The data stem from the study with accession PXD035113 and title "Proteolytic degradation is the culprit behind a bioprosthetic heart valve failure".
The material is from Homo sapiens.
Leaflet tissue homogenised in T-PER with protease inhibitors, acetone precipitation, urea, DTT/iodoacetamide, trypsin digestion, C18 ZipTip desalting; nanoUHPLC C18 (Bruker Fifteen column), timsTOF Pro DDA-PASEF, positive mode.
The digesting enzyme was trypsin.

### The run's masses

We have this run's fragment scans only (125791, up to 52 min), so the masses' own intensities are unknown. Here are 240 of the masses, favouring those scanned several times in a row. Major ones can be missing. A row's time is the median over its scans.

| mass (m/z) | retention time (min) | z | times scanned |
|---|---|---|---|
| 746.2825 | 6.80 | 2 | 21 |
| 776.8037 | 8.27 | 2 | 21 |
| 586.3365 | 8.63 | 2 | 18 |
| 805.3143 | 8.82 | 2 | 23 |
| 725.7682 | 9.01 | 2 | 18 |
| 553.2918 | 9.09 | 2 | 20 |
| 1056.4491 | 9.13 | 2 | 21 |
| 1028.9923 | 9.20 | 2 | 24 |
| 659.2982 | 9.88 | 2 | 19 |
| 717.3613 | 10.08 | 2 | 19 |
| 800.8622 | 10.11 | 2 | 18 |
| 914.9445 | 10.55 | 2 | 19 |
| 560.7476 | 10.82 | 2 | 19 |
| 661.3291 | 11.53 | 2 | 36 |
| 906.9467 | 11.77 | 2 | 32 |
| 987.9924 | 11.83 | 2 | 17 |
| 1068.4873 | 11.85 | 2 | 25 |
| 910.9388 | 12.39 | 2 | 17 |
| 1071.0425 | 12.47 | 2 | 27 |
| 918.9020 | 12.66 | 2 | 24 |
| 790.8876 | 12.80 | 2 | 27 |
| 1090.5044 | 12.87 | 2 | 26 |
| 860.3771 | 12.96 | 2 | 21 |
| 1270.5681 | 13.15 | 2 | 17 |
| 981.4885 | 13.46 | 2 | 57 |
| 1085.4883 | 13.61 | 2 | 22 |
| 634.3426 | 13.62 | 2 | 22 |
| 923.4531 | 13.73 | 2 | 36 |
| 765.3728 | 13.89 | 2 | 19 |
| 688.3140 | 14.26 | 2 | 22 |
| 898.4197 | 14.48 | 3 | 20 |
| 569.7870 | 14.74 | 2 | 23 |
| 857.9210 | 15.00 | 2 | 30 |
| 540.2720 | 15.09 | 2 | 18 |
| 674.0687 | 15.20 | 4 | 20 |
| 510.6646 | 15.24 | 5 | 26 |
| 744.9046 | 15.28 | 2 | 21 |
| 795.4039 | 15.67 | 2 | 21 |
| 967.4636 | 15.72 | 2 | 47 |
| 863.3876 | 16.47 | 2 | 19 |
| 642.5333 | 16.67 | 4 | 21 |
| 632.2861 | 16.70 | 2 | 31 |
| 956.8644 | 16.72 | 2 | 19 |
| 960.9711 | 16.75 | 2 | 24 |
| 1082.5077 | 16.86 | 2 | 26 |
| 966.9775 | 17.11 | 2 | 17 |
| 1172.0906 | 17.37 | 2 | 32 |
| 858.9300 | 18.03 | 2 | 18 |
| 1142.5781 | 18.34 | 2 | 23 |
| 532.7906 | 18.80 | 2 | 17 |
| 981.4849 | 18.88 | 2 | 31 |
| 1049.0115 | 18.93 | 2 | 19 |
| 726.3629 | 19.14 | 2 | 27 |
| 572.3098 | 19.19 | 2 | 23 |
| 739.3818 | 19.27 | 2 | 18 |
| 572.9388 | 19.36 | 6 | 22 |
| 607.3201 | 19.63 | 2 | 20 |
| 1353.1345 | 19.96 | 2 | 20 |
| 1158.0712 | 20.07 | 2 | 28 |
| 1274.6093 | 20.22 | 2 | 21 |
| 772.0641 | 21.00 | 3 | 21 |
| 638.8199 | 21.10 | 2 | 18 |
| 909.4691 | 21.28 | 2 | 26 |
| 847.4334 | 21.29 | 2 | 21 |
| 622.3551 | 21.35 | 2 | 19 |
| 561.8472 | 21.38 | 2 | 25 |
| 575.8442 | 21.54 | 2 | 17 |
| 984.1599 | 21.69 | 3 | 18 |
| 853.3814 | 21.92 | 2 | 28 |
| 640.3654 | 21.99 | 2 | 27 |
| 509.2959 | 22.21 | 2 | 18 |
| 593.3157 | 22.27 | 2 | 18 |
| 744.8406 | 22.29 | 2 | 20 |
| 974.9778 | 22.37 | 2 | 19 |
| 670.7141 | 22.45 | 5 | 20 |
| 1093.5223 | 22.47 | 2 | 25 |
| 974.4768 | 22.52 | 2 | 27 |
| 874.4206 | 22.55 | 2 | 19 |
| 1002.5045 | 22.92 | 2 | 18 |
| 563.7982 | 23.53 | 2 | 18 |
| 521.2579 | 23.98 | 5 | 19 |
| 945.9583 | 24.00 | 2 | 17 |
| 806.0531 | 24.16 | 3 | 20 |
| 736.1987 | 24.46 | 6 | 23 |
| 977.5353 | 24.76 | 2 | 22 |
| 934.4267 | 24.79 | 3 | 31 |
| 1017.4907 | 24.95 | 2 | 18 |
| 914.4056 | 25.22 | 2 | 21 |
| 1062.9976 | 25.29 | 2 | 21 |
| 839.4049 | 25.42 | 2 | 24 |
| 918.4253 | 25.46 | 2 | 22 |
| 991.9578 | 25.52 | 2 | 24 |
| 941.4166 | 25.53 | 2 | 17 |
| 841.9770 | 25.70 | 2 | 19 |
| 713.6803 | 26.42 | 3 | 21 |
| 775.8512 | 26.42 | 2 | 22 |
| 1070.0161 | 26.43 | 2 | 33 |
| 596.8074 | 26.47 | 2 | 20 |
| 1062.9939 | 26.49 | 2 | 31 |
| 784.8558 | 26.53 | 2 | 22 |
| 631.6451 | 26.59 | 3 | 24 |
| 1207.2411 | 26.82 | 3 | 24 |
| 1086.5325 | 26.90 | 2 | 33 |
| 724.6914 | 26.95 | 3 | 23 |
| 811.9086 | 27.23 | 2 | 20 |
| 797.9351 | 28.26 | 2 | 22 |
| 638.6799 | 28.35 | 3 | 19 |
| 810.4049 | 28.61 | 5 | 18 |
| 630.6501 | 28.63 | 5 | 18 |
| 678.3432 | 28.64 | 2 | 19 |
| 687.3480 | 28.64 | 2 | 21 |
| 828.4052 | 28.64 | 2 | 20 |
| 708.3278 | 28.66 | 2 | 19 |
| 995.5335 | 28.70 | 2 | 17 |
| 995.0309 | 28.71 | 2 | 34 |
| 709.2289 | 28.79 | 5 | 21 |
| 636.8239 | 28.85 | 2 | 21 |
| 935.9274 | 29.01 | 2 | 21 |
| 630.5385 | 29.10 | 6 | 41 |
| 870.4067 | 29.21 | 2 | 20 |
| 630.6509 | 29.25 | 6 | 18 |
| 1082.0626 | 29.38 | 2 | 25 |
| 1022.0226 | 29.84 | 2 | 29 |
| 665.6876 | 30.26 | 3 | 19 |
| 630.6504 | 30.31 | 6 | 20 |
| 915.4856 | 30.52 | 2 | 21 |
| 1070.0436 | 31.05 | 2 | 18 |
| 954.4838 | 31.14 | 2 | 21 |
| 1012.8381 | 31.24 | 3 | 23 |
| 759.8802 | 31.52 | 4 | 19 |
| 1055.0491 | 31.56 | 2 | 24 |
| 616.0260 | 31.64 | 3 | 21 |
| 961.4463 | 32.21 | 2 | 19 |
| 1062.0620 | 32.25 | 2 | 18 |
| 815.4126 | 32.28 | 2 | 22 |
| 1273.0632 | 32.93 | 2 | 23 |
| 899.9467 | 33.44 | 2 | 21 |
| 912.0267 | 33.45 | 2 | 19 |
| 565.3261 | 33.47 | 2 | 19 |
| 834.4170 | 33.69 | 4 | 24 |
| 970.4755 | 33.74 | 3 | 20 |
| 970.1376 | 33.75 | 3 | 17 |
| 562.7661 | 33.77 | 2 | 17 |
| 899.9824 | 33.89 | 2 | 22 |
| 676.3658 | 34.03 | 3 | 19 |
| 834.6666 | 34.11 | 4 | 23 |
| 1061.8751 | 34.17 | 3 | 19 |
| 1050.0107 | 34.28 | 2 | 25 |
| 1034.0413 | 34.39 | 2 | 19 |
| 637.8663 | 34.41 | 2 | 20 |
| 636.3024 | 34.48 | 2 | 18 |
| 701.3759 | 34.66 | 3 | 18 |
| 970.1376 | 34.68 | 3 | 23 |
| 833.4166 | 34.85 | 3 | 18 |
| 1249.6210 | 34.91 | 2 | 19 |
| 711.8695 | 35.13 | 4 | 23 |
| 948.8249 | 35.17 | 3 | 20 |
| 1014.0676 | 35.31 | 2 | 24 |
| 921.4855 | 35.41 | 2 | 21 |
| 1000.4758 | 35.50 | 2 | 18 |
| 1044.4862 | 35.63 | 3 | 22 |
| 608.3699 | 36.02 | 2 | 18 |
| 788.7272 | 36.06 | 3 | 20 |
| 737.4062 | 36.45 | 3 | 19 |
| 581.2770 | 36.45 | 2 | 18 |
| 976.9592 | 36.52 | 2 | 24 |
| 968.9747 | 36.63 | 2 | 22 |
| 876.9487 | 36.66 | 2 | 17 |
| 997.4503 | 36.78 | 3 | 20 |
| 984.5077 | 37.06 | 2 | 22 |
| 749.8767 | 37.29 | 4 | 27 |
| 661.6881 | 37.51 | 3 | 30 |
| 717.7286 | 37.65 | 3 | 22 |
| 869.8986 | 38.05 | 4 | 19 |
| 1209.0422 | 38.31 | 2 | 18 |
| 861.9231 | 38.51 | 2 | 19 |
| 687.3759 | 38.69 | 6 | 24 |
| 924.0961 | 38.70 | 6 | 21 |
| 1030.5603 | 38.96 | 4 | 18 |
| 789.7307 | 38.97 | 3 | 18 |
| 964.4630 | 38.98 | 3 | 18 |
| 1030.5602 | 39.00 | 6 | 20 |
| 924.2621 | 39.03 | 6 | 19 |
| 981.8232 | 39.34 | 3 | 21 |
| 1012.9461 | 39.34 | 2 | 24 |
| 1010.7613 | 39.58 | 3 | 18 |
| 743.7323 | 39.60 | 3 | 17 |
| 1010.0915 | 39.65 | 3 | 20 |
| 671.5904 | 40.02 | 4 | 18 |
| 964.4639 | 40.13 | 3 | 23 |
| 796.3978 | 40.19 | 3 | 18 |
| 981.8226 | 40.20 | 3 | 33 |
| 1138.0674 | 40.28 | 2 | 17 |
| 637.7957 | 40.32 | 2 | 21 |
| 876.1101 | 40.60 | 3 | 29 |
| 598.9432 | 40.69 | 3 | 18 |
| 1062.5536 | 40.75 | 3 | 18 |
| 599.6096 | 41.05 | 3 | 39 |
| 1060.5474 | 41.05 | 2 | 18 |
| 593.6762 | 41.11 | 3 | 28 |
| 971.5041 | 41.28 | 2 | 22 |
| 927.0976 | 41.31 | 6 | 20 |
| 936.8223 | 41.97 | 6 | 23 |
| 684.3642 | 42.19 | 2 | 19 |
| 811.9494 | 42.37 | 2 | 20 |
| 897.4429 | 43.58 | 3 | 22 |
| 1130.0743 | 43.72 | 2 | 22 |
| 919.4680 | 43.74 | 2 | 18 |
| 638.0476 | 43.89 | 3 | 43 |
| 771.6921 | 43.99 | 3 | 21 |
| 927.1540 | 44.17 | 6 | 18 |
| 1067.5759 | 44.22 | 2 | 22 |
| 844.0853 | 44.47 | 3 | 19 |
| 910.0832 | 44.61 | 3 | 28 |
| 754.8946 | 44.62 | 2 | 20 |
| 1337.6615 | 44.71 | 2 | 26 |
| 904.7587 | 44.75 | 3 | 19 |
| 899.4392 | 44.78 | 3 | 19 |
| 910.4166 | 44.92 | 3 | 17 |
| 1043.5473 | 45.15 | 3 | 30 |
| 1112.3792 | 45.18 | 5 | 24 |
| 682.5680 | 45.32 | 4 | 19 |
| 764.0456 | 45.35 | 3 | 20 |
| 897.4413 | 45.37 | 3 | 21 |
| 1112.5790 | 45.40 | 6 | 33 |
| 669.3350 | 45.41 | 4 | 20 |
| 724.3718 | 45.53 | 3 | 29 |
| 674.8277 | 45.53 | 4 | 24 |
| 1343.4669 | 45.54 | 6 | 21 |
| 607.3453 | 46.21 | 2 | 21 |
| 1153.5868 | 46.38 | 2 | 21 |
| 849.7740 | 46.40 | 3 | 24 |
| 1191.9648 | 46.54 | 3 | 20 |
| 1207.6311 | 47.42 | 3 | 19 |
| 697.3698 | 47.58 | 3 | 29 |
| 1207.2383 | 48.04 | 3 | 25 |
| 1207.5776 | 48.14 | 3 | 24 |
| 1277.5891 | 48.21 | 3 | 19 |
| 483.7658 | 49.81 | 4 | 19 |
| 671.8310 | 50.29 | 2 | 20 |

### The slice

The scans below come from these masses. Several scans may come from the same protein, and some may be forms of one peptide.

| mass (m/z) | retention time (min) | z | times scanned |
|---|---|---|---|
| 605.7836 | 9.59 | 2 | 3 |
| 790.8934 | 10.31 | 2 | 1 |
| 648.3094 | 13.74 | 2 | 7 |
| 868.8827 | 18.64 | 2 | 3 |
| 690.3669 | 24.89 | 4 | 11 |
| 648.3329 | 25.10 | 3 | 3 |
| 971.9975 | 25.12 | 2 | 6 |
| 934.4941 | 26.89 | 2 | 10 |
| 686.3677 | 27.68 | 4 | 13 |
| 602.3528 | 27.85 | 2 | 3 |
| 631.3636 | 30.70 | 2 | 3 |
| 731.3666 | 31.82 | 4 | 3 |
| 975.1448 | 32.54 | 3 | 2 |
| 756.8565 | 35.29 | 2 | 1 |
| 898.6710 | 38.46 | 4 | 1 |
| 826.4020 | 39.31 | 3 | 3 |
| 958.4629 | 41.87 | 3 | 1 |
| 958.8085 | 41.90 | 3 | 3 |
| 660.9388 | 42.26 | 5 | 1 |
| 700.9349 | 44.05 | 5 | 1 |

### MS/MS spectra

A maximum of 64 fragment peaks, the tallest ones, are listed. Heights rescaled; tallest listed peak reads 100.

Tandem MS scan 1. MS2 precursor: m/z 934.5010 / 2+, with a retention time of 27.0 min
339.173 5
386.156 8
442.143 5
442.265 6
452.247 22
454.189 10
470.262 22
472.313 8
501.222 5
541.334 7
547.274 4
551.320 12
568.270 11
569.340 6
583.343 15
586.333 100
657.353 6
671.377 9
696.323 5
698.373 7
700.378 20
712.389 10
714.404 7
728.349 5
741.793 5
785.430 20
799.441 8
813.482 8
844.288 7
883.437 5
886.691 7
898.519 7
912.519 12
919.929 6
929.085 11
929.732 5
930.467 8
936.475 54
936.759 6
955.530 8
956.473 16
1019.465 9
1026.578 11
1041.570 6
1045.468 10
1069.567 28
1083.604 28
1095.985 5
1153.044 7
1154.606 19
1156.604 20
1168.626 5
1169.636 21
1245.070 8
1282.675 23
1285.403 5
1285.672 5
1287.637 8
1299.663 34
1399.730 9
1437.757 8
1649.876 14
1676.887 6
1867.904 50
Best hit: no confident match

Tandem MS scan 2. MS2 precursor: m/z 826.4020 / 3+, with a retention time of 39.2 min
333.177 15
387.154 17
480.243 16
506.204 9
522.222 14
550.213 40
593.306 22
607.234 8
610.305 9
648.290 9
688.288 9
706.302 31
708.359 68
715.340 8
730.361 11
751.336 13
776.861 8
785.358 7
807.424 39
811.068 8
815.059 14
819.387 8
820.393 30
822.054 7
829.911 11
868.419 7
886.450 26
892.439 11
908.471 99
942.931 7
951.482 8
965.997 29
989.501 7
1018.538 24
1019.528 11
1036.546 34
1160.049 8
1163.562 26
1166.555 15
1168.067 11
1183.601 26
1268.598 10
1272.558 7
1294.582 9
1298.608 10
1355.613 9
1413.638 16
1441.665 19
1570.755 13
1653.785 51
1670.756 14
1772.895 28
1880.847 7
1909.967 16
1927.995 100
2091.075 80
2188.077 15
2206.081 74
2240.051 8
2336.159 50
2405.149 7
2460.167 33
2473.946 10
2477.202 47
Best hit: AAEDYGVIKTDMFQTVDLFEGK - 99%
Peak assignments:
333.177 15 y3
387.154 17 b4
480.243 16 y4
506.204 9 ?
522.222 14 a5
550.213 40 b5
593.306 22 ?
607.234 8 b6
610.305 9 ?
648.290 9 ?
688.288 9 b7-H2O
706.302 31 b7
708.359 68 y6
715.340 8 y12++
730.361 11 ?
751.336 13 ?
776.861 8 b14-NH3++
785.358 7 b14++
807.424 39 y7
811.068 8 ?
815.059 14 ?
819.387 8 b8
820.393 30 p-H2O+++
822.054 7 ?
829.911 11 y14++
868.419 7 ?
886.450 26 y15++
892.439 11 ?
908.471 99 y8
942.931 7 b17++
951.482 8 ?
965.997 29 ?
989.501 7 ?
1018.538 24 y9-H2O
1019.528 11 ?
1036.546 34 y9
1160.049 8 ?
1163.562 26 b11
1166.555 15 y10-NH3
1168.067 11 y20++
1183.601 26 y10
1268.598 10 ?
1272.558 7 ?
1294.582 9 b12
1298.608 10 ?
1355.613 9 ?
1413.638 16 ?
1441.665 19 b13
1570.755 13 ?
1653.785 51 ?
1670.756 14 b15
1772.895 28 ?
1880.847 7 ?
1909.967 16 y17-H2O
1927.995 100 y17
2091.075 80 y18
2188.077 15 y19-H2O
2206.081 74 y19
2240.051 8 ?
2336.159 50 ?
2405.149 7 ?
2460.167 33 ?
2473.946 10 ?
2477.202 47 p

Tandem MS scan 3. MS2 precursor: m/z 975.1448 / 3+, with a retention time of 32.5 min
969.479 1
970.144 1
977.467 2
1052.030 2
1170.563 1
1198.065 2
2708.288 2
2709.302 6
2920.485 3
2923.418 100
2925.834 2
Best hit: TLMALGSLAVTKN[Deamidated]DGHYRGDPNWFMK - 25%; TLMALGSLAVTKNDGHYRGDPN[Deamidated]WFMK - 20%; something unlisted - 55%
Peak assignments, assuming the first:
969.479 1 p-NH3+++
970.144 1 ?
977.467 2 ?
1052.030 2 ?
1170.563 1 ?
1198.065 2 ?
2708.288 2 ?
2709.302 6 y24
2920.485 3 ?
2923.418 100 p
2925.834 2 ?

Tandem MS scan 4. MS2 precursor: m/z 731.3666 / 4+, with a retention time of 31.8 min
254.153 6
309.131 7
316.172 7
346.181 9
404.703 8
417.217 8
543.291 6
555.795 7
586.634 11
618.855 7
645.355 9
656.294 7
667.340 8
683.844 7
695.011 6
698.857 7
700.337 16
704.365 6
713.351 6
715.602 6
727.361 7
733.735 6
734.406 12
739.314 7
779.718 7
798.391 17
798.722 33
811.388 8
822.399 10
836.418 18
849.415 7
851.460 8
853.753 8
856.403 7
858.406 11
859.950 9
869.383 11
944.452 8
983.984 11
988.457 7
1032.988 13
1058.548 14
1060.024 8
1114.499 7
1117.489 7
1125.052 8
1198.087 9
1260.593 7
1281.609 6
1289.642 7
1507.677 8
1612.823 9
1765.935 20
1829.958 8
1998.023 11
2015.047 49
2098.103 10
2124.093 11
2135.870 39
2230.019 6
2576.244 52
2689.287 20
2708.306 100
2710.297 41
Best hit: TLMALGSLAVTKNDGHYRGDPNWFMK - 90%
Peak assignments:
254.153 6 ?
309.131 7 ?
316.172 7 int(LMA)
346.181 9 b3
404.703 8 ?
417.217 8 b4
543.291 6 ?
555.795 7 ?
586.634 11 ?
618.855 7 ?
645.355 9 ?
656.294 7 ?
667.340 8 ?
683.844 7 ?
695.011 6 ?
698.857 7 ?
700.337 16 ?
704.365 6 ?
713.351 6 ?
715.602 6 ?
727.361 7 ?
733.735 6 ?
734.406 12 ?
739.314 7 ?
779.718 7 ?
798.391 17 y21+++
798.722 33 y21+++ 13C
811.388 8 ?
822.399 10 y6
836.418 18 ?
849.415 7 ?
851.460 8 ?
853.753 8 ?
856.403 7 ?
858.406 11 ?
859.950 9 ?
869.383 11 ?
944.452 8 ?
983.984 11 ?
988.457 7 ?
1032.988 13 y17++
1058.548 14 ?
1060.024 8 ?
1114.499 7 ?
1117.489 7 ?
1125.052 8 y19++
1198.087 9 ?
1260.593 7 ?
1281.609 6 ?
1289.642 7 ?
1507.677 8 y12
1612.823 9 ?
1765.935 20 ?
1829.958 8 ?
1998.023 11 ?
2015.047 49 ?
2098.103 10 ?
2124.093 11 ?
2135.870 39 ?
2230.019 6 ?
2576.244 52 ?
2689.287 20 ?
2708.306 100 y24
2710.297 41 ?

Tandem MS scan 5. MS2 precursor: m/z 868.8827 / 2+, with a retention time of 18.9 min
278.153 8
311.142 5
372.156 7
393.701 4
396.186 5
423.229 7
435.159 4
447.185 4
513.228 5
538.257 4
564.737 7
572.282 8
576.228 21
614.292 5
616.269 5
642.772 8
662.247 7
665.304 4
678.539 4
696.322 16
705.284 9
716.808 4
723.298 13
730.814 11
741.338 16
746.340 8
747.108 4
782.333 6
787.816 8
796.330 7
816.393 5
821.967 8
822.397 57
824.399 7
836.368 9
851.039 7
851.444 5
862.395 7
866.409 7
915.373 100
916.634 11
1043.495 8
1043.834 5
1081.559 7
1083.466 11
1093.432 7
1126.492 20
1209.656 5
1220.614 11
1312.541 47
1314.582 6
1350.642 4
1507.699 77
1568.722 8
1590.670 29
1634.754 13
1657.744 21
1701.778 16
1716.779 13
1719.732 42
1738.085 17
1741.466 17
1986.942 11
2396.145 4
Best hit: NDGHYRGDPNWFMK - 90%
Peak assignments:
278.153 8 y2
311.142 5 ?
372.156 7 ?
393.701 4 ?
396.186 5 ?
423.229 7 ?
435.159 4 ?
447.185 4 ?
513.228 5 ?
538.257 4 ?
564.737 7 ?
572.282 8 ?
576.228 21 ?
614.292 5 ?
616.269 5 ?
642.772 8 ?
662.247 7 ?
665.304 4 ?
678.539 4 ?
696.322 16 ?
705.284 9 ?
716.808 4 ?
723.298 13 ?
730.814 11 ?
741.338 16 ?
746.340 8 ?
747.108 4 ?
782.333 6 b7-H2O
787.816 8 ?
796.330 7 ?
816.393 5 ?
821.967 8 ?
822.397 57 y6
824.399 7 ?
836.368 9 ?
851.039 7 ?
851.444 5 ?
862.395 7 ?
866.409 7 ?
915.373 100 b8
916.634 11 ?
1043.495 8 ?
1043.834 5 ?
1081.559 7 ?
1083.466 11 ?
1093.432 7 ?
1126.492 20 ?
1209.656 5 ?
1220.614 11 ?
1312.541 47 b11
1314.582 6 ?
1350.642 4 ?
1507.699 77 y12
1568.722 8 ?
1590.670 29 b13
1634.754 13 ?
1657.744 21 ?
1701.778 16 ?
1716.779 13 ?
1719.732 42 ?
1738.085 17 ?
1741.466 17 ?
1986.942 11 ?
2396.145 4 ?

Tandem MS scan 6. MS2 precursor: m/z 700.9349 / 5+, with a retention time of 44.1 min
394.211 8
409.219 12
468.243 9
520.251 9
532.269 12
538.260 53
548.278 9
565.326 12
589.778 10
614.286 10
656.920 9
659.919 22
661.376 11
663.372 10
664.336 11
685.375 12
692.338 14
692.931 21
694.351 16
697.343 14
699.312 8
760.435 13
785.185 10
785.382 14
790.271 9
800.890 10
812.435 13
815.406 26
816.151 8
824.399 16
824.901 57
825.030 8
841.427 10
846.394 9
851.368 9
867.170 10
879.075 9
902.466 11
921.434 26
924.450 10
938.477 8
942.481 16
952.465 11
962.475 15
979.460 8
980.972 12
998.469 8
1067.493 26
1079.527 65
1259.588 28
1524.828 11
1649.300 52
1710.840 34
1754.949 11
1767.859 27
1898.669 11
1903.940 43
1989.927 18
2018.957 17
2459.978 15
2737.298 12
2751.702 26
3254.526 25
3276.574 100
Best hit: [Carbamidomethyl]-YPIEHGIVTNWDDMEKIWHHTFYNELR - 30%; something unlisted - 70%
Peak assignments:
394.211 8 ?
409.219 12 ?
468.243 9 ?
520.251 9 ?
532.269 12 ?
538.260 53 ?
548.278 9 ?
565.326 12 int(KIWH)
589.778 10 ?
614.286 10 ?
656.920 9 y26^5
659.919 22 ?
661.376 11 ?
663.372 10 ?
664.336 11 ?
685.375 12 ?
692.338 14 ?
692.931 21 ?
694.351 16 y5
697.343 14 b5
699.312 8 ?
760.435 13 ?
785.185 10 ?
785.382 14 ?
790.271 9 ?
800.890 10 ?
812.435 13 ?
815.406 26 ?
816.151 8 ?
824.399 16 y6-NH3
824.901 57 ?
825.030 8 ?
841.427 10 y6
846.394 9 ?
851.368 9 ?
867.170 10 ?
879.075 9 ?
902.466 11 ?
921.434 26 ?
924.450 10 y7-H2O
938.477 8 ?
942.481 16 y7
952.465 11 y14++
962.475 15 ?
979.460 8 ?
980.972 12 ?
998.469 8 ?
1067.493 26 y16++
1079.527 65 y8
1259.588 28 y19-NH3++
1524.828 11 ?
1649.300 52 ?
1710.840 34 ?
1754.949 11 ?
1767.859 27 ?
1898.669 11 ?
1903.940 43 y14
1989.927 18 ?
2018.957 17 y15
2459.978 15 ?
2737.298 12 ?
2751.702 26 ?
3254.526 25 ?
3276.574 100 ?

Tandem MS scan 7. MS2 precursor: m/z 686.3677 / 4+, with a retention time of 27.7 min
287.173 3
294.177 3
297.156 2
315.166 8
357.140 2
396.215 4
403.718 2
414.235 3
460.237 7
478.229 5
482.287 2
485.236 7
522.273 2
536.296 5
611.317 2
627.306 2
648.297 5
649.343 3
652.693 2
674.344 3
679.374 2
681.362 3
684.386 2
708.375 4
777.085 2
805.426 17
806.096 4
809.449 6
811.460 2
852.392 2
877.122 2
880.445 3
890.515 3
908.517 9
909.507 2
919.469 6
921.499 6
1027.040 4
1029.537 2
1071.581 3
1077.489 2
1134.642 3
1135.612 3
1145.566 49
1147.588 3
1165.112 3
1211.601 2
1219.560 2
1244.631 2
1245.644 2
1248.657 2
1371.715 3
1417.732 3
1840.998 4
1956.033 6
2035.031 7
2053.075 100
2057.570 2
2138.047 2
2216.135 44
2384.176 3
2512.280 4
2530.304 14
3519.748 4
Best hit: LVNSLYPDGSKPVKVPENPPSMVFK - 99%
Peak assignments:
287.173 3 ?
294.177 3 y2
297.156 2 y5-H2O++
315.166 8 int(NSL)
357.140 2 int(PDGS)
396.215 4 ?
403.718 2 ?
414.235 3 b4
460.237 7 y8++
478.229 5 int(NSLY)
482.287 2 ?
485.236 7 int(PDGSK)
522.273 2 ?
536.296 5 ?
611.317 2 y5
627.306 2 ?
648.297 5 ?
649.343 3 ?
652.693 2 ?
674.344 3 ?
679.374 2 ?
681.362 3 ?
684.386 2 ?
708.375 4 y6
777.085 2 y21+++
805.426 17 y7
806.096 4 y22+++
809.449 6 ?
811.460 2 ?
852.392 2 ?
877.122 2 y24+++
880.445 3 ?
890.515 3 ?
908.517 9 ?
909.507 2 ?
919.469 6 y8
921.499 6 ?
1027.040 4 y19++
1029.537 2 ?
1071.581 3 ?
1077.489 2 ?
1134.642 3 ?
1135.612 3 ?
1145.566 49 y10
1147.588 3 ?
1165.112 3 y21++
1211.601 2 ?
1219.560 2 ?
1244.631 2 y11
1245.644 2 y11 13C
1248.657 2 ?
1371.715 3 ?
1417.732 3 ?
1840.998 4 y17
1956.033 6 y18
2035.031 7 ?
2053.075 100 y19
2057.570 2 ?
2138.047 2 ?
2216.135 44 y20
2384.176 3 ?
2512.280 4 y23-H2O
2530.304 14 y23
3519.748 4 ?

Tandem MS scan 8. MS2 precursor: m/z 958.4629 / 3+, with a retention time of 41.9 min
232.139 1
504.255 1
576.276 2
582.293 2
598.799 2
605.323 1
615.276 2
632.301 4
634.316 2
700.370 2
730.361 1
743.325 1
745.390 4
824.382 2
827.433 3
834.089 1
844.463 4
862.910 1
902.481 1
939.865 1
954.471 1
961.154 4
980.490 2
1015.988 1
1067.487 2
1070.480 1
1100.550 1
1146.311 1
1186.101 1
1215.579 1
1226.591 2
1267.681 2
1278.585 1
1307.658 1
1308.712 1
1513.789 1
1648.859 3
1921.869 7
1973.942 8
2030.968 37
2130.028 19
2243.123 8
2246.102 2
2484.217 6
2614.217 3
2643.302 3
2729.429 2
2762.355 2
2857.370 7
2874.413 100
Best hit: unknown

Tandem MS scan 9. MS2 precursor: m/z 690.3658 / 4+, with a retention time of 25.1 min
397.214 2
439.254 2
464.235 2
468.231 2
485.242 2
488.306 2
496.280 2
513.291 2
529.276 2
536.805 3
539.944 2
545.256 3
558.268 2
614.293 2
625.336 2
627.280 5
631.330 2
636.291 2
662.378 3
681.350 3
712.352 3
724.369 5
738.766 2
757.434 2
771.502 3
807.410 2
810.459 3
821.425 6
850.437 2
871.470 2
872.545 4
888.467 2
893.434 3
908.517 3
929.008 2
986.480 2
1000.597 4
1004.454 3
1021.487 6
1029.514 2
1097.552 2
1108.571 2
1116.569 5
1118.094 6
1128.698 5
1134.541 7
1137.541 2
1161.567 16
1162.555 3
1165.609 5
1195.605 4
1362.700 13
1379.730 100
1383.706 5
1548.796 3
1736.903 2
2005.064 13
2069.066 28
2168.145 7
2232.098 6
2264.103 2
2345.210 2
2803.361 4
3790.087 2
Best hit: LVNSLYPDGSKPVKVPENPPSM[Oxidation]VFK - 20%; LVNSLYPDGSKPVKVPENPP[Oxidation]SMVFK - 15%; something unlisted - 65%
Peak assignments, assuming the first:
397.214 2 b4-NH3
439.254 2 ?
464.235 2 ?
468.231 2 y8++
485.242 2 ?
488.306 2 ?
496.280 2 ?
513.291 2 ?
529.276 2 ?
536.805 3 ?
539.944 2 ?
545.256 3 ?
558.268 2 ?
614.293 2 ?
625.336 2 ?
627.280 5 ?
631.330 2 ?
636.291 2 ?
662.378 3 ?
681.350 3 ?
712.352 3 ?
724.369 5 y6
738.766 2 ?
757.434 2 ?
771.502 3 ?
807.410 2 ?
810.459 3 ?
821.425 6 y7
850.437 2 ?
871.470 2 y8-CH4SO
872.545 4 ?
888.467 2 ?
893.434 3 ?
908.517 3 ?
929.008 2 y17++
986.480 2 ?
1000.597 4 ?
1004.454 3 ?
1021.487 6 ?
1029.514 2 ?
1097.552 2 y10-CH4SO
1108.571 2 ?
1116.569 5 y20++
1118.094 6 ?
1128.698 5 ?
1134.541 7 ?
1137.541 2 ?
1161.567 16 y10
1162.555 3 ?
1165.609 5 ?
1195.605 4 ?
1362.700 13 ?
1379.730 100 p++
1383.706 5 ?
1548.796 3 ?
1736.903 2 ?
2005.064 13 y19-CH4SO
2069.066 28 y19
2168.145 7 y20-CH4SO
2232.098 6 y20
2264.103 2 ?
2345.210 2 y21
2803.361 4 ?
3790.087 2 ?

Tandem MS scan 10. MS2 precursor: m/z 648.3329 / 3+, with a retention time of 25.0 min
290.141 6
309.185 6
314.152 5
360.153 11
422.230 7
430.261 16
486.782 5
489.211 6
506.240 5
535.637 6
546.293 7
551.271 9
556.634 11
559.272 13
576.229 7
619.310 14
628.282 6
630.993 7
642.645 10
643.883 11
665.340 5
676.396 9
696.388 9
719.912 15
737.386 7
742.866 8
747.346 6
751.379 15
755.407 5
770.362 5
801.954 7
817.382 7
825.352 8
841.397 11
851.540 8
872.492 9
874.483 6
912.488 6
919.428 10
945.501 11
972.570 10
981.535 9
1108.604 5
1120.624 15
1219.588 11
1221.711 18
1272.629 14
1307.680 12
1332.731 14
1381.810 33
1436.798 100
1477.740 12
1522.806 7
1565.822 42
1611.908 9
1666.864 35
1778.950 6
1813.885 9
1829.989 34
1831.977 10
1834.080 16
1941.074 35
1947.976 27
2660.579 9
Best hit: EFTESQLQEGKHVIGLQ - 50%; something unlisted - 50%
Peak assignments:
290.141 6 ?
309.185 6 ?
314.152 5 ?
360.153 11 b3-H2O
422.230 7 ?
430.261 16 y4
486.782 5 ?
489.211 6 ?
506.240 5 ?
535.637 6 ?
546.293 7 y10-NH3++
551.271 9 ?
556.634 11 ?
559.272 13 ?
576.229 7 b5-H2O
619.310 14 ?
628.282 6 ?
630.993 7 ?
642.645 10 p-NH3+++
643.883 11 ?
665.340 5 ?
676.396 9 ?
696.388 9 ?
719.912 15 ?
737.386 7 ?
742.866 8 ?
747.346 6 ?
751.379 15 ?
755.407 5 ?
770.362 5 ?
801.954 7 ?
817.382 7 b7-H2O
825.352 8 ?
841.397 11 ?
851.540 8 ?
872.492 9 ?
874.483 6 ?
912.488 6 ?
919.428 10 ?
945.501 11 ?
972.570 10 ?
981.535 9 ?
1108.604 5 y10
1120.624 15 ?
1219.588 11 ?
1221.711 18 y11
1272.629 14 ?
1307.680 12 ?
1332.731 14 y12-NH3
1381.810 33 ?
1436.798 100 y13
1477.740 12 ?
1522.806 7 ?
1565.822 42 y14
1611.908 9 ?
1666.864 35 y15
1778.950 6 ?
1813.885 9 ?
1829.989 34 ?
1831.977 10 ?
1834.080 16 ?
1941.074 35 ?
1947.976 27 ?
2660.579 9 ?

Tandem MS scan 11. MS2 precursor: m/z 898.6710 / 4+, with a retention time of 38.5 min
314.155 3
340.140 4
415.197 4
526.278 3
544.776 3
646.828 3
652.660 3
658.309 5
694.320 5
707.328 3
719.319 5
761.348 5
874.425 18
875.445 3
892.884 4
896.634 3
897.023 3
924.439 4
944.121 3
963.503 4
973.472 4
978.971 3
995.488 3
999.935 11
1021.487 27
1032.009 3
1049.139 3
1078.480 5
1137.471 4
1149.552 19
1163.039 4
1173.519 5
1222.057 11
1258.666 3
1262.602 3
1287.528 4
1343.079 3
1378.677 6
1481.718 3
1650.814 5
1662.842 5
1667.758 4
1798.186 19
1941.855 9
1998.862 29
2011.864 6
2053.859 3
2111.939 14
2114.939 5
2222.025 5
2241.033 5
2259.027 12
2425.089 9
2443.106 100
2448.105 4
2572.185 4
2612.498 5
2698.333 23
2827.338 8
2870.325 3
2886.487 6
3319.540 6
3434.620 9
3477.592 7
Best hit: FRC[Carbamidomethyl]PEALFQPSFLGMESC[Carbamidomethyl]GIH[Carbamidomethyl]ETTFNSIMK - 15%; FRC[Carbamidomethyl]PEALFQPSFLGMESC[Carbamidomethyl]GIHE[Carbamidomethyl]TTFNSIMK - 10%; FRC[Carbamidomethyl]PEALFQPSFLGME[Carbamidomethyl]SC[Carbamidomethyl]GIHETTFNSIMK - 5%; FRC[Carbamidomethyl]PEALFQPSFLGMESC[Carbamidomethyl]GIHETTFNSIM[Carbamidomethyl]K - 5%; something unlisted - 65%
Peak assignments, assuming the first:
314.155 3 ?
340.140 4 ?
415.197 4 ?
526.278 3 ?
544.776 3 ?
646.828 3 ?
652.660 3 ?
658.309 5 b11-H2O++
694.320 5 ?
707.328 3 ?
719.319 5 ?
761.348 5 b6
874.425 18 b7
875.445 3 ?
892.884 4 ?
896.634 3 ?
897.023 3 ?
924.439 4 y8-NH3
944.121 3 ?
963.503 4 ?
973.472 4 ?
978.971 3 ?
995.488 3 ?
999.935 11 y17++
1021.487 27 b8
1032.009 3 ?
1049.139 3 ?
1078.480 5 ?
1137.471 4 ?
1149.552 19 b9
1163.039 4 ?
1173.519 5 y20++
1222.057 11 y21++
1258.666 3 ?
1262.602 3 ?
1287.528 4 ?
1343.079 3 ?
1378.677 6 ?
1481.718 3 ?
1650.814 5 b14
1662.842 5 ?
1667.758 4 ?
1798.186 19 ?
1941.855 9 y16
1998.862 29 y17
2011.864 6 ?
2053.859 3 ?
2111.939 14 y18
2114.939 5 ?
2222.025 5 ?
2241.033 5 y19-H2O
2259.027 12 y19
2425.089 9 y21-H2O
2443.106 100 y21
2448.105 4 ?
2572.185 4 ?
2612.498 5 ?
2698.333 23 ?
2827.338 8 ?
2870.325 3 ?
2886.487 6 ?
3319.540 6 ?
3434.620 9 ?
3477.592 7 ?

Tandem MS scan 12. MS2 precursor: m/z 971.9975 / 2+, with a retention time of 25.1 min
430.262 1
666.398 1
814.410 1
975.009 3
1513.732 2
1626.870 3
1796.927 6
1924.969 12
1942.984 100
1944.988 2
Best hit: EFTESQLQEGKHVIGLQ - 60%; something unlisted - 40%
Peak assignments:
430.262 1 y4
666.398 1 y6
814.410 1 ?
975.009 3 ?
1513.732 2 b13
1626.870 3 ?
1796.927 6 b16
1924.969 12 ?
1942.984 100 p
1944.988 2 ?

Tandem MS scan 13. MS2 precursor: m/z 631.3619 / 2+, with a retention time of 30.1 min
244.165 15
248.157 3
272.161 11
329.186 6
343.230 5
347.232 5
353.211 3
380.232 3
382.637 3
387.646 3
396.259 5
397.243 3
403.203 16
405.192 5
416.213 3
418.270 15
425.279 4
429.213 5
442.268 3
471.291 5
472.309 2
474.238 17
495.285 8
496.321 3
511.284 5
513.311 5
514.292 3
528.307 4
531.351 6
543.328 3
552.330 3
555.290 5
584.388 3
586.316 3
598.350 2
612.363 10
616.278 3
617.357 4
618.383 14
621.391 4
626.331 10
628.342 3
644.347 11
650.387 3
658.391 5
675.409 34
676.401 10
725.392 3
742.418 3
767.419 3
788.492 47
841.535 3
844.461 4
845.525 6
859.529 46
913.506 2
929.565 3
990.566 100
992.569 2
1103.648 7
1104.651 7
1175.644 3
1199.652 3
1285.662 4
Best hit: [Carbamidomethyl]-TLMALGSLAVTK - 90%
Peak assignments:
244.165 15 a2
248.157 3 y2
272.161 11 b2
329.186 6 ?
343.230 5 ?
347.232 5 y3
353.211 3 ?
380.232 3 ?
382.637 3 ?
387.646 3 ?
396.259 5 ?
397.243 3 ?
403.203 16 b3
405.192 5 ?
416.213 3 ?
418.270 15 y4
425.279 4 ?
429.213 5 ?
442.268 3 ?
471.291 5 ?
472.309 2 ?
474.238 17 b4
495.285 8 ?
496.321 3 ?
511.284 5 ?
513.311 5 ?
514.292 3 ?
528.307 4 ?
531.351 6 y5
543.328 3 y11-H2O++
552.330 3 y11++
555.290 5 ?
584.388 3 ?
586.316 3 ?
598.350 2 ?
612.363 10 ?
616.278 3 ?
617.357 4 ?
618.383 14 y6
621.391 4 ?
626.331 10 b6-H2O
628.342 3 ?
644.347 11 b6
650.387 3 ?
658.391 5 ?
675.409 34 y7
676.401 10 ?
725.392 3 ?
742.418 3 ?
767.419 3 ?
788.492 47 y8
841.535 3 ?
844.461 4 b8
845.525 6 ?
859.529 46 y9
913.506 2 ?
929.565 3 ?
990.566 100 y10
992.569 2 ?
1103.648 7 y11
1104.651 7 y11 13C
1175.644 3 ?
1199.652 3 ?
1285.662 4 ?

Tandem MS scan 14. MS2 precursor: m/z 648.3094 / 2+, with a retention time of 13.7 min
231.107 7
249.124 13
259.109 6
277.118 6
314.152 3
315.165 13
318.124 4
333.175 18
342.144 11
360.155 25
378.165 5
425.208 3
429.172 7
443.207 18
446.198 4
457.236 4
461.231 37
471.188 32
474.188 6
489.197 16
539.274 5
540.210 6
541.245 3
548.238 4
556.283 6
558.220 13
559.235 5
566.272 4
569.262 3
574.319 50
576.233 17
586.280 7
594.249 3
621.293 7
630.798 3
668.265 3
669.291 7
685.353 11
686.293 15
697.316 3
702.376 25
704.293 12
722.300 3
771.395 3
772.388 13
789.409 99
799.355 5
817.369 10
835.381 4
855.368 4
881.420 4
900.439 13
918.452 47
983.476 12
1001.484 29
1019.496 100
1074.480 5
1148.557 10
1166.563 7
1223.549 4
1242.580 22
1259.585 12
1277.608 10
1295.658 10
Best hit: EFTESQLQEGK - 99%
Peak assignments:
231.107 7 ?
249.124 13 a2
259.109 6 b2-H2O
277.118 6 b2
314.152 3 ?
315.165 13 y3-H2O
318.124 4 ?
333.175 18 y3
342.144 11 ?
360.155 25 b3-H2O
378.165 5 b3
425.208 3 ?
429.172 7 ?
443.207 18 ?
446.198 4 ?
457.236 4 int(SQLQ)
461.231 37 y4
471.188 32 ?
474.188 6 ?
489.197 16 b4-H2O
539.274 5 ?
540.210 6 ?
541.245 3 ?
548.238 4 ?
556.283 6 ?
558.220 13 ?
559.235 5 ?
566.272 4 ?
569.262 3 ?
574.319 50 y5
576.233 17 b5-H2O
586.280 7 ?
594.249 3 ?
621.293 7 ?
630.798 3 ?
668.265 3 ?
669.291 7 ?
685.353 11 y6-NH3
686.293 15 ?
697.316 3 ?
702.376 25 y6
704.293 12 b6-H2O
722.300 3 b6
771.395 3 y7-H2O
772.388 13 y7-NH3
789.409 99 y7
799.355 5 ?
817.369 10 b7-H2O
835.381 4 b7
855.368 4 ?
881.420 4 ?
900.439 13 y8-H2O
918.452 47 y8
983.476 12 ?
1001.484 29 y9-H2O
1019.496 100 y9
1074.480 5 b9-H2O
1148.557 10 y10-H2O
1166.563 7 y10
1223.549 4 ?
1242.580 22 ?
1259.585 12 ?
1277.608 10 ?
1295.658 10 ?

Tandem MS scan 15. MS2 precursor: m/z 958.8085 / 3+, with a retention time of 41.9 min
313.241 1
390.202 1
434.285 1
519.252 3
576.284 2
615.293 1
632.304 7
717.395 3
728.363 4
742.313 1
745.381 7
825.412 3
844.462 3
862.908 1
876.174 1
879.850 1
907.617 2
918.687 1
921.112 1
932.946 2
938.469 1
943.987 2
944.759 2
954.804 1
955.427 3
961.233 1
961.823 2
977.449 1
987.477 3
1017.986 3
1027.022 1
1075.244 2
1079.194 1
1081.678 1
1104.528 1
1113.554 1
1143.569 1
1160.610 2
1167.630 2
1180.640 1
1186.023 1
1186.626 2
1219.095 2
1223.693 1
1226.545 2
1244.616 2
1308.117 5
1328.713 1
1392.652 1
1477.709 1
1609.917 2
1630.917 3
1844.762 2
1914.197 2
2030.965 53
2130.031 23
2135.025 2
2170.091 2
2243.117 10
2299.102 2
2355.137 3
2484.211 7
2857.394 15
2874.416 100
Best hit: LFENQLVGPESIAHIGDVMFTGTADGR - 90%
Peak assignments:
313.241 1 ?
390.202 1 b3
434.285 1 ?
519.252 3 y5
576.284 2 ?
615.293 1 ?
632.304 7 b5
717.395 3 a6
728.363 4 b6-NH3
742.313 1 ?
745.381 7 b6
825.412 3 ?
844.462 3 b7
862.908 1 ?
876.174 1 ?
879.850 1 ?
907.617 2 ?
918.687 1 ?
921.112 1 y26+++
932.946 2 ?
938.469 1 ?
943.987 2 ?
944.759 2 ?
954.804 1 ?
955.427 3 y9
961.233 1 ?
961.823 2 ?
977.449 1 ?
987.477 3 y19++
1017.986 3 ?
1027.022 1 ?
1075.244 2 ?
1079.194 1 ?
1081.678 1 ?
1104.528 1 ?
1113.554 1 y22-NH3++
1143.569 1 ?
1160.610 2 ?
1167.630 2 ?
1180.640 1 ?
1186.023 1 ?
1186.626 2 ?
1219.095 2 ?
1223.693 1 ?
1226.545 2 y12
1244.616 2 ?
1308.117 5 ?
1328.713 1 ?
1392.652 1 ?
1477.709 1 ?
1609.917 2 ?
1630.917 3 ?
1844.762 2 ?
1914.197 2 ?
2030.965 53 y20
2130.031 23 y21
2135.025 2 ?
2170.091 2 ?
2243.117 10 y22
2299.102 2 ?
2355.137 3 ?
2484.211 7 ?
2857.394 15 ?
2874.416 100 p

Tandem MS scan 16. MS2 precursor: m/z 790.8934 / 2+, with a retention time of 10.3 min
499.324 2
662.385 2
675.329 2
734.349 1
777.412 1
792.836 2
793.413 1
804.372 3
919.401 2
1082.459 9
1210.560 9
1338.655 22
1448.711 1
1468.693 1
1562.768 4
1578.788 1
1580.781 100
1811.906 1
Best hit: IEKKYDEELEER - 99%
Peak assignments:
499.324 2 b4
662.385 2 b5
675.329 2 y5
734.349 1 y11++
777.412 1 b6
792.836 2 ?
793.413 1 ?
804.372 3 y6
919.401 2 y7
1082.459 9 y8
1210.560 9 y9
1338.655 22 y10
1448.711 1 ?
1468.693 1 ?
1562.768 4 ?
1578.788 1 ?
1580.781 100 p
1811.906 1 ?

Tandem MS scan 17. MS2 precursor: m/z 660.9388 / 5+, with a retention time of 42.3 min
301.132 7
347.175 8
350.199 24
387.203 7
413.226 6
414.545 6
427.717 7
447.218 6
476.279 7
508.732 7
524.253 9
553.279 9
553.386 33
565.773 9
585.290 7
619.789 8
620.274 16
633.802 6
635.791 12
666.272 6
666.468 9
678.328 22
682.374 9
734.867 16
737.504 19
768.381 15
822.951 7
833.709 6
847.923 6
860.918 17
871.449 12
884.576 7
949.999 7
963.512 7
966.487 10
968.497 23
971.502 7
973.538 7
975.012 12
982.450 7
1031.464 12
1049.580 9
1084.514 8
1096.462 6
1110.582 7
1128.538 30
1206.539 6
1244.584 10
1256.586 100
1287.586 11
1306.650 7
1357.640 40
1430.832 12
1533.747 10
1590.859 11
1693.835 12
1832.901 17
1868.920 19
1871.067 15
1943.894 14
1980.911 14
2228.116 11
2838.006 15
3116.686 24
Best hit: KYDEELEERLVEWIIVQC[Carbamidomethyl]GPDVGRPDR - 90%
Peak assignments:
301.132 7 ?
347.175 8 ?
350.199 24 y6++
387.203 7 y3
413.226 6 ?
414.545 6 ?
427.717 7 ?
447.218 6 ?
476.279 7 ?
508.732 7 ?
524.253 9 ?
553.279 9 ?
553.386 33 ?
565.773 9 ?
585.290 7 ?
619.789 8 y11-H2O++
620.274 16 y11-NH3++
633.802 6 ?
635.791 12 ?
666.272 6 ?
666.468 9 ?
678.328 22 y12++
682.374 9 y6-NH3
734.867 16 y13++
737.504 19 ?
768.381 15 ?
822.951 7 ?
833.709 6 ?
847.923 6 ?
860.918 17 ?
871.449 12 ?
884.576 7 ?
949.999 7 ?
963.512 7 ?
966.487 10 ?
968.497 23 y9
971.502 7 ?
973.538 7 ?
975.012 12 ?
982.450 7 ?
1031.464 12 ?
1049.580 9 ?
1084.514 8 ?
1096.462 6 ?
1110.582 7 ?
1128.538 30 y10
1206.539 6 ?
1244.584 10 ?
1256.586 100 y11
1287.586 11 ?
1306.650 7 ?
1357.640 40 ?
1430.832 12 ?
1533.747 10 b12
1590.859 11 ?
1693.835 12 ?
1832.901 17 b14
1868.920 19 ?
1871.067 15 ?
1943.894 14 ?
1980.911 14 ?
2228.116 11 ?
2838.006 15 ?
3116.686 24 ?

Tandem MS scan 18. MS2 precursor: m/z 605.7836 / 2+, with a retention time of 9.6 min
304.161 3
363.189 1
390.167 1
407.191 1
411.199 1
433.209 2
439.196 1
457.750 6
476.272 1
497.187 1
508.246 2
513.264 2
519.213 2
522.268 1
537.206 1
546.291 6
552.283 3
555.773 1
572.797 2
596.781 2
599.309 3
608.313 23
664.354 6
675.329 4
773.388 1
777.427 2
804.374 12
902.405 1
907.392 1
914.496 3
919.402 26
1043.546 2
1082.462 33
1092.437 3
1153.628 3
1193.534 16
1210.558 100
Compared with scan 16, the neutral mass is about 370.22 Da lighter. Recurring here: that scan's y5, y6, y7 and y8. Moved by the same mass: scan 16's b6 to 407.191 (b3 here).
Best hit: KYDEELEER - 99%
Peak assignments:
304.161 3 y2
363.189 1 ?
390.167 1 b3-NH3
407.191 1 b3
411.199 1 ?
433.209 2 y3
439.196 1 ?
457.750 6 ?
476.272 1 ?
497.187 1 ?
508.246 2 ?
513.264 2 ?
519.213 2 b4-NH3
522.268 1 ?
537.206 1 ?
546.291 6 y4
552.283 3 ?
555.773 1 ?
572.797 2 ?
596.781 2 p-H2O++
599.309 3 ?
608.313 23 ?
664.354 6 ?
675.329 4 y5
773.388 1 ?
777.427 2 ?
804.374 12 y6
902.405 1 ?
907.392 1 b7
914.496 3 ?
919.402 26 y7
1043.546 2 ?
1082.462 33 y8
1092.437 3 ?
1153.628 3 ?
1193.534 16 ?
1210.558 100 p

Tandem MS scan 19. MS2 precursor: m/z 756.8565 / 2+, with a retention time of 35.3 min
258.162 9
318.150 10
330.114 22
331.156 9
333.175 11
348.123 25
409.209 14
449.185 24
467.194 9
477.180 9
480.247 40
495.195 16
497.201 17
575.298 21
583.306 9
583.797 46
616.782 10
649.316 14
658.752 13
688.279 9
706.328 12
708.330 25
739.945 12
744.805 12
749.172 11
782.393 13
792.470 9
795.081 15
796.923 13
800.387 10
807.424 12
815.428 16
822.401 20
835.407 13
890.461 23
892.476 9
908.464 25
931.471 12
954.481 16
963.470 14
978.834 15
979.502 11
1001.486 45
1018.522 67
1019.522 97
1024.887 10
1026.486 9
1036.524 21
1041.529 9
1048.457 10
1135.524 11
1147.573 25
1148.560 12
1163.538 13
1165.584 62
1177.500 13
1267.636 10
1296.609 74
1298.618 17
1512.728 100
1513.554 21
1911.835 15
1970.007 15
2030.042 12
Relative to scan 2, the neutral mass is about 964.49 Da lighter. Shared peaks include scan 2's y3, y4 and y7.
Best hit: TDMFQT[Dehydrated]VDLFEGK - 90%
Peak assignments:
258.162 9 ?
318.150 10 ?
330.114 22 b3-H2O
331.156 9 ?
333.175 11 y3
348.123 25 b3
409.209 14 ?
449.185 24 ?
467.194 9 a4
477.180 9 b4-H2O
480.247 40 y4
495.195 16 b4
497.201 17 ?
575.298 21 ?
583.306 9 y10++
583.797 46 ?
616.782 10 ?
649.316 14 ?
658.752 13 ?
688.279 9 b6-H2O
706.328 12 y12++
708.330 25 ?
739.945 12 ?
744.805 12 ?
749.172 11 ?
782.393 13 ?
792.470 9 ?
795.081 15 ?
796.923 13 ?
800.387 10 ?
807.424 12 y7
815.428 16 ?
822.401 20 ?
835.407 13 ?
890.461 23 y8
892.476 9 ?
908.464 25 ?
931.471 12 ?
954.481 16 ?
963.470 14 ?
978.834 15 ?
979.502 11 ?
1001.486 45 y9-NH3
1018.522 67 y9
1019.522 97 ?
1024.887 10 ?
1026.486 9 ?
1036.524 21 ?
1041.529 9 ?
1048.457 10 ?
1135.524 11 ?
1147.573 25 y10-H2O
1148.560 12 y10-NH3
1163.538 13 ?
1165.584 62 y10
1177.500 13 ?
1267.636 10 ?
1296.609 74 y11
1298.618 17 ?
1512.728 100 ?
1513.554 21 ?
1911.835 15 ?
1970.007 15 ?
2030.042 12 ?

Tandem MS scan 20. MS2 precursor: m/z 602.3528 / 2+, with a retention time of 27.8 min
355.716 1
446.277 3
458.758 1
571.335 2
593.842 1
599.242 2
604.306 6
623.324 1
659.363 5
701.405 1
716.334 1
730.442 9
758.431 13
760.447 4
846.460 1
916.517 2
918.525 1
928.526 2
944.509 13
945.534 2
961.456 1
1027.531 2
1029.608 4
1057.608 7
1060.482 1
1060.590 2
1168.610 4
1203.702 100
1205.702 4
Best hit: GRLGFQVWLK - 90%
Peak assignments:
355.716 1 ?
446.277 3 y3
458.758 1 ?
571.335 2 ?
593.842 1 p-NH3++
599.242 2 ?
604.306 6 ?
623.324 1 ?
659.363 5 b6
701.405 1 ?
716.334 1 ?
730.442 9 ?
758.431 13 b7
760.447 4 ?
846.460 1 ?
916.517 2 a8
918.525 1 ?
928.526 2 ?
944.509 13 b8
945.534 2 ?
961.456 1 ?
1027.531 2 ?
1029.608 4 ?
1057.608 7 ?
1060.482 1 ?
1060.590 2 ?
1168.610 4 ?
1203.702 100 p
1205.702 4 ?

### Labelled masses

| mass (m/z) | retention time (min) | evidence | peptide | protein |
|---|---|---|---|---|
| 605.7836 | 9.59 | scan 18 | KYDEELEER | TAGLN |
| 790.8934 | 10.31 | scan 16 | IEKKYDEELEER | TAGLN |
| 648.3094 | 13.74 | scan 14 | EFTESQLQEGK | TAGLN |
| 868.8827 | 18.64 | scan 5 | NDGHYRGDPNWFMK | TAGLN |
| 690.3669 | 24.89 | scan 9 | LVNSLYPDGSKPVKVPENPPSM[Oxidation]VFK (only a guess) | TAGLN, if the peptide is right |
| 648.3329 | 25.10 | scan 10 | EFTESQLQEGKHVIGLQ (uncertain) | TAGLN, if the peptide is right |
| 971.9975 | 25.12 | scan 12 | EFTESQLQEGKHVIGLQ (uncertain) | TAGLN, if the peptide is right |
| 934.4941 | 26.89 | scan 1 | unknown | - |
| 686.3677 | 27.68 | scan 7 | LVNSLYPDGSKPVKVPENPPSMVFK | TAGLN |
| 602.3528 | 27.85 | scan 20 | GRLGFQVWLK | TAGLN |
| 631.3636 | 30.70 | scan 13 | [Carbamidomethyl]-TLMALGSLAVTK | TAGLN |
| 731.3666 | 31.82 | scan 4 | TLMALGSLAVTKNDGHYRGDPNWFMK | TAGLN |
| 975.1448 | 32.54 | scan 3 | TLMALGSLAVTKN[Deamidated]DGHYRGDPNWFMK (only a guess) | TAGLN, if the peptide is right |
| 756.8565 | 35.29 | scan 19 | TDMFQT[Dehydrated]VDLFEGK | TAGLN |
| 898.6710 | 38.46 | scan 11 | FRC[Carbamidomethyl]PEALFQPSFLGMESC[Carbamidomethyl]GIH[Carbamidomethyl]ETTFNSIMK (only a guess) | ACTG1 (or a close relative), if the peptide is right |
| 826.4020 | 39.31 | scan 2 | AAEDYGVIKTDMFQTVDLFEGK | TAGLN |
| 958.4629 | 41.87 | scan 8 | unknown | - |
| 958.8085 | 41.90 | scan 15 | LFENQLVGPESIAHIGDVMFTGTADGR | APMAP |
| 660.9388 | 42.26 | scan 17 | KYDEELEERLVEWIIVQC[Carbamidomethyl]GPDVGRPDR | TAGLN |
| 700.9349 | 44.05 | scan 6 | [Carbamidomethyl]-YPIEHGIVTNWDDMEKIWHHTFYNELR (only a guess) | ACTG1 (or a close relative), if the peptide is right |

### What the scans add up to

- Scans 2, 4, 5, 7, 13, 14, 16, 17, 18, 19 and 20: 11 peptides of Transgelin (TAGLN, Q01995). These scans cover residues 18-57, 65-89, 100-121, 129-154 and 162-172 of its 201 residues. Scans 3, 9, 10 and 12 may belong here too.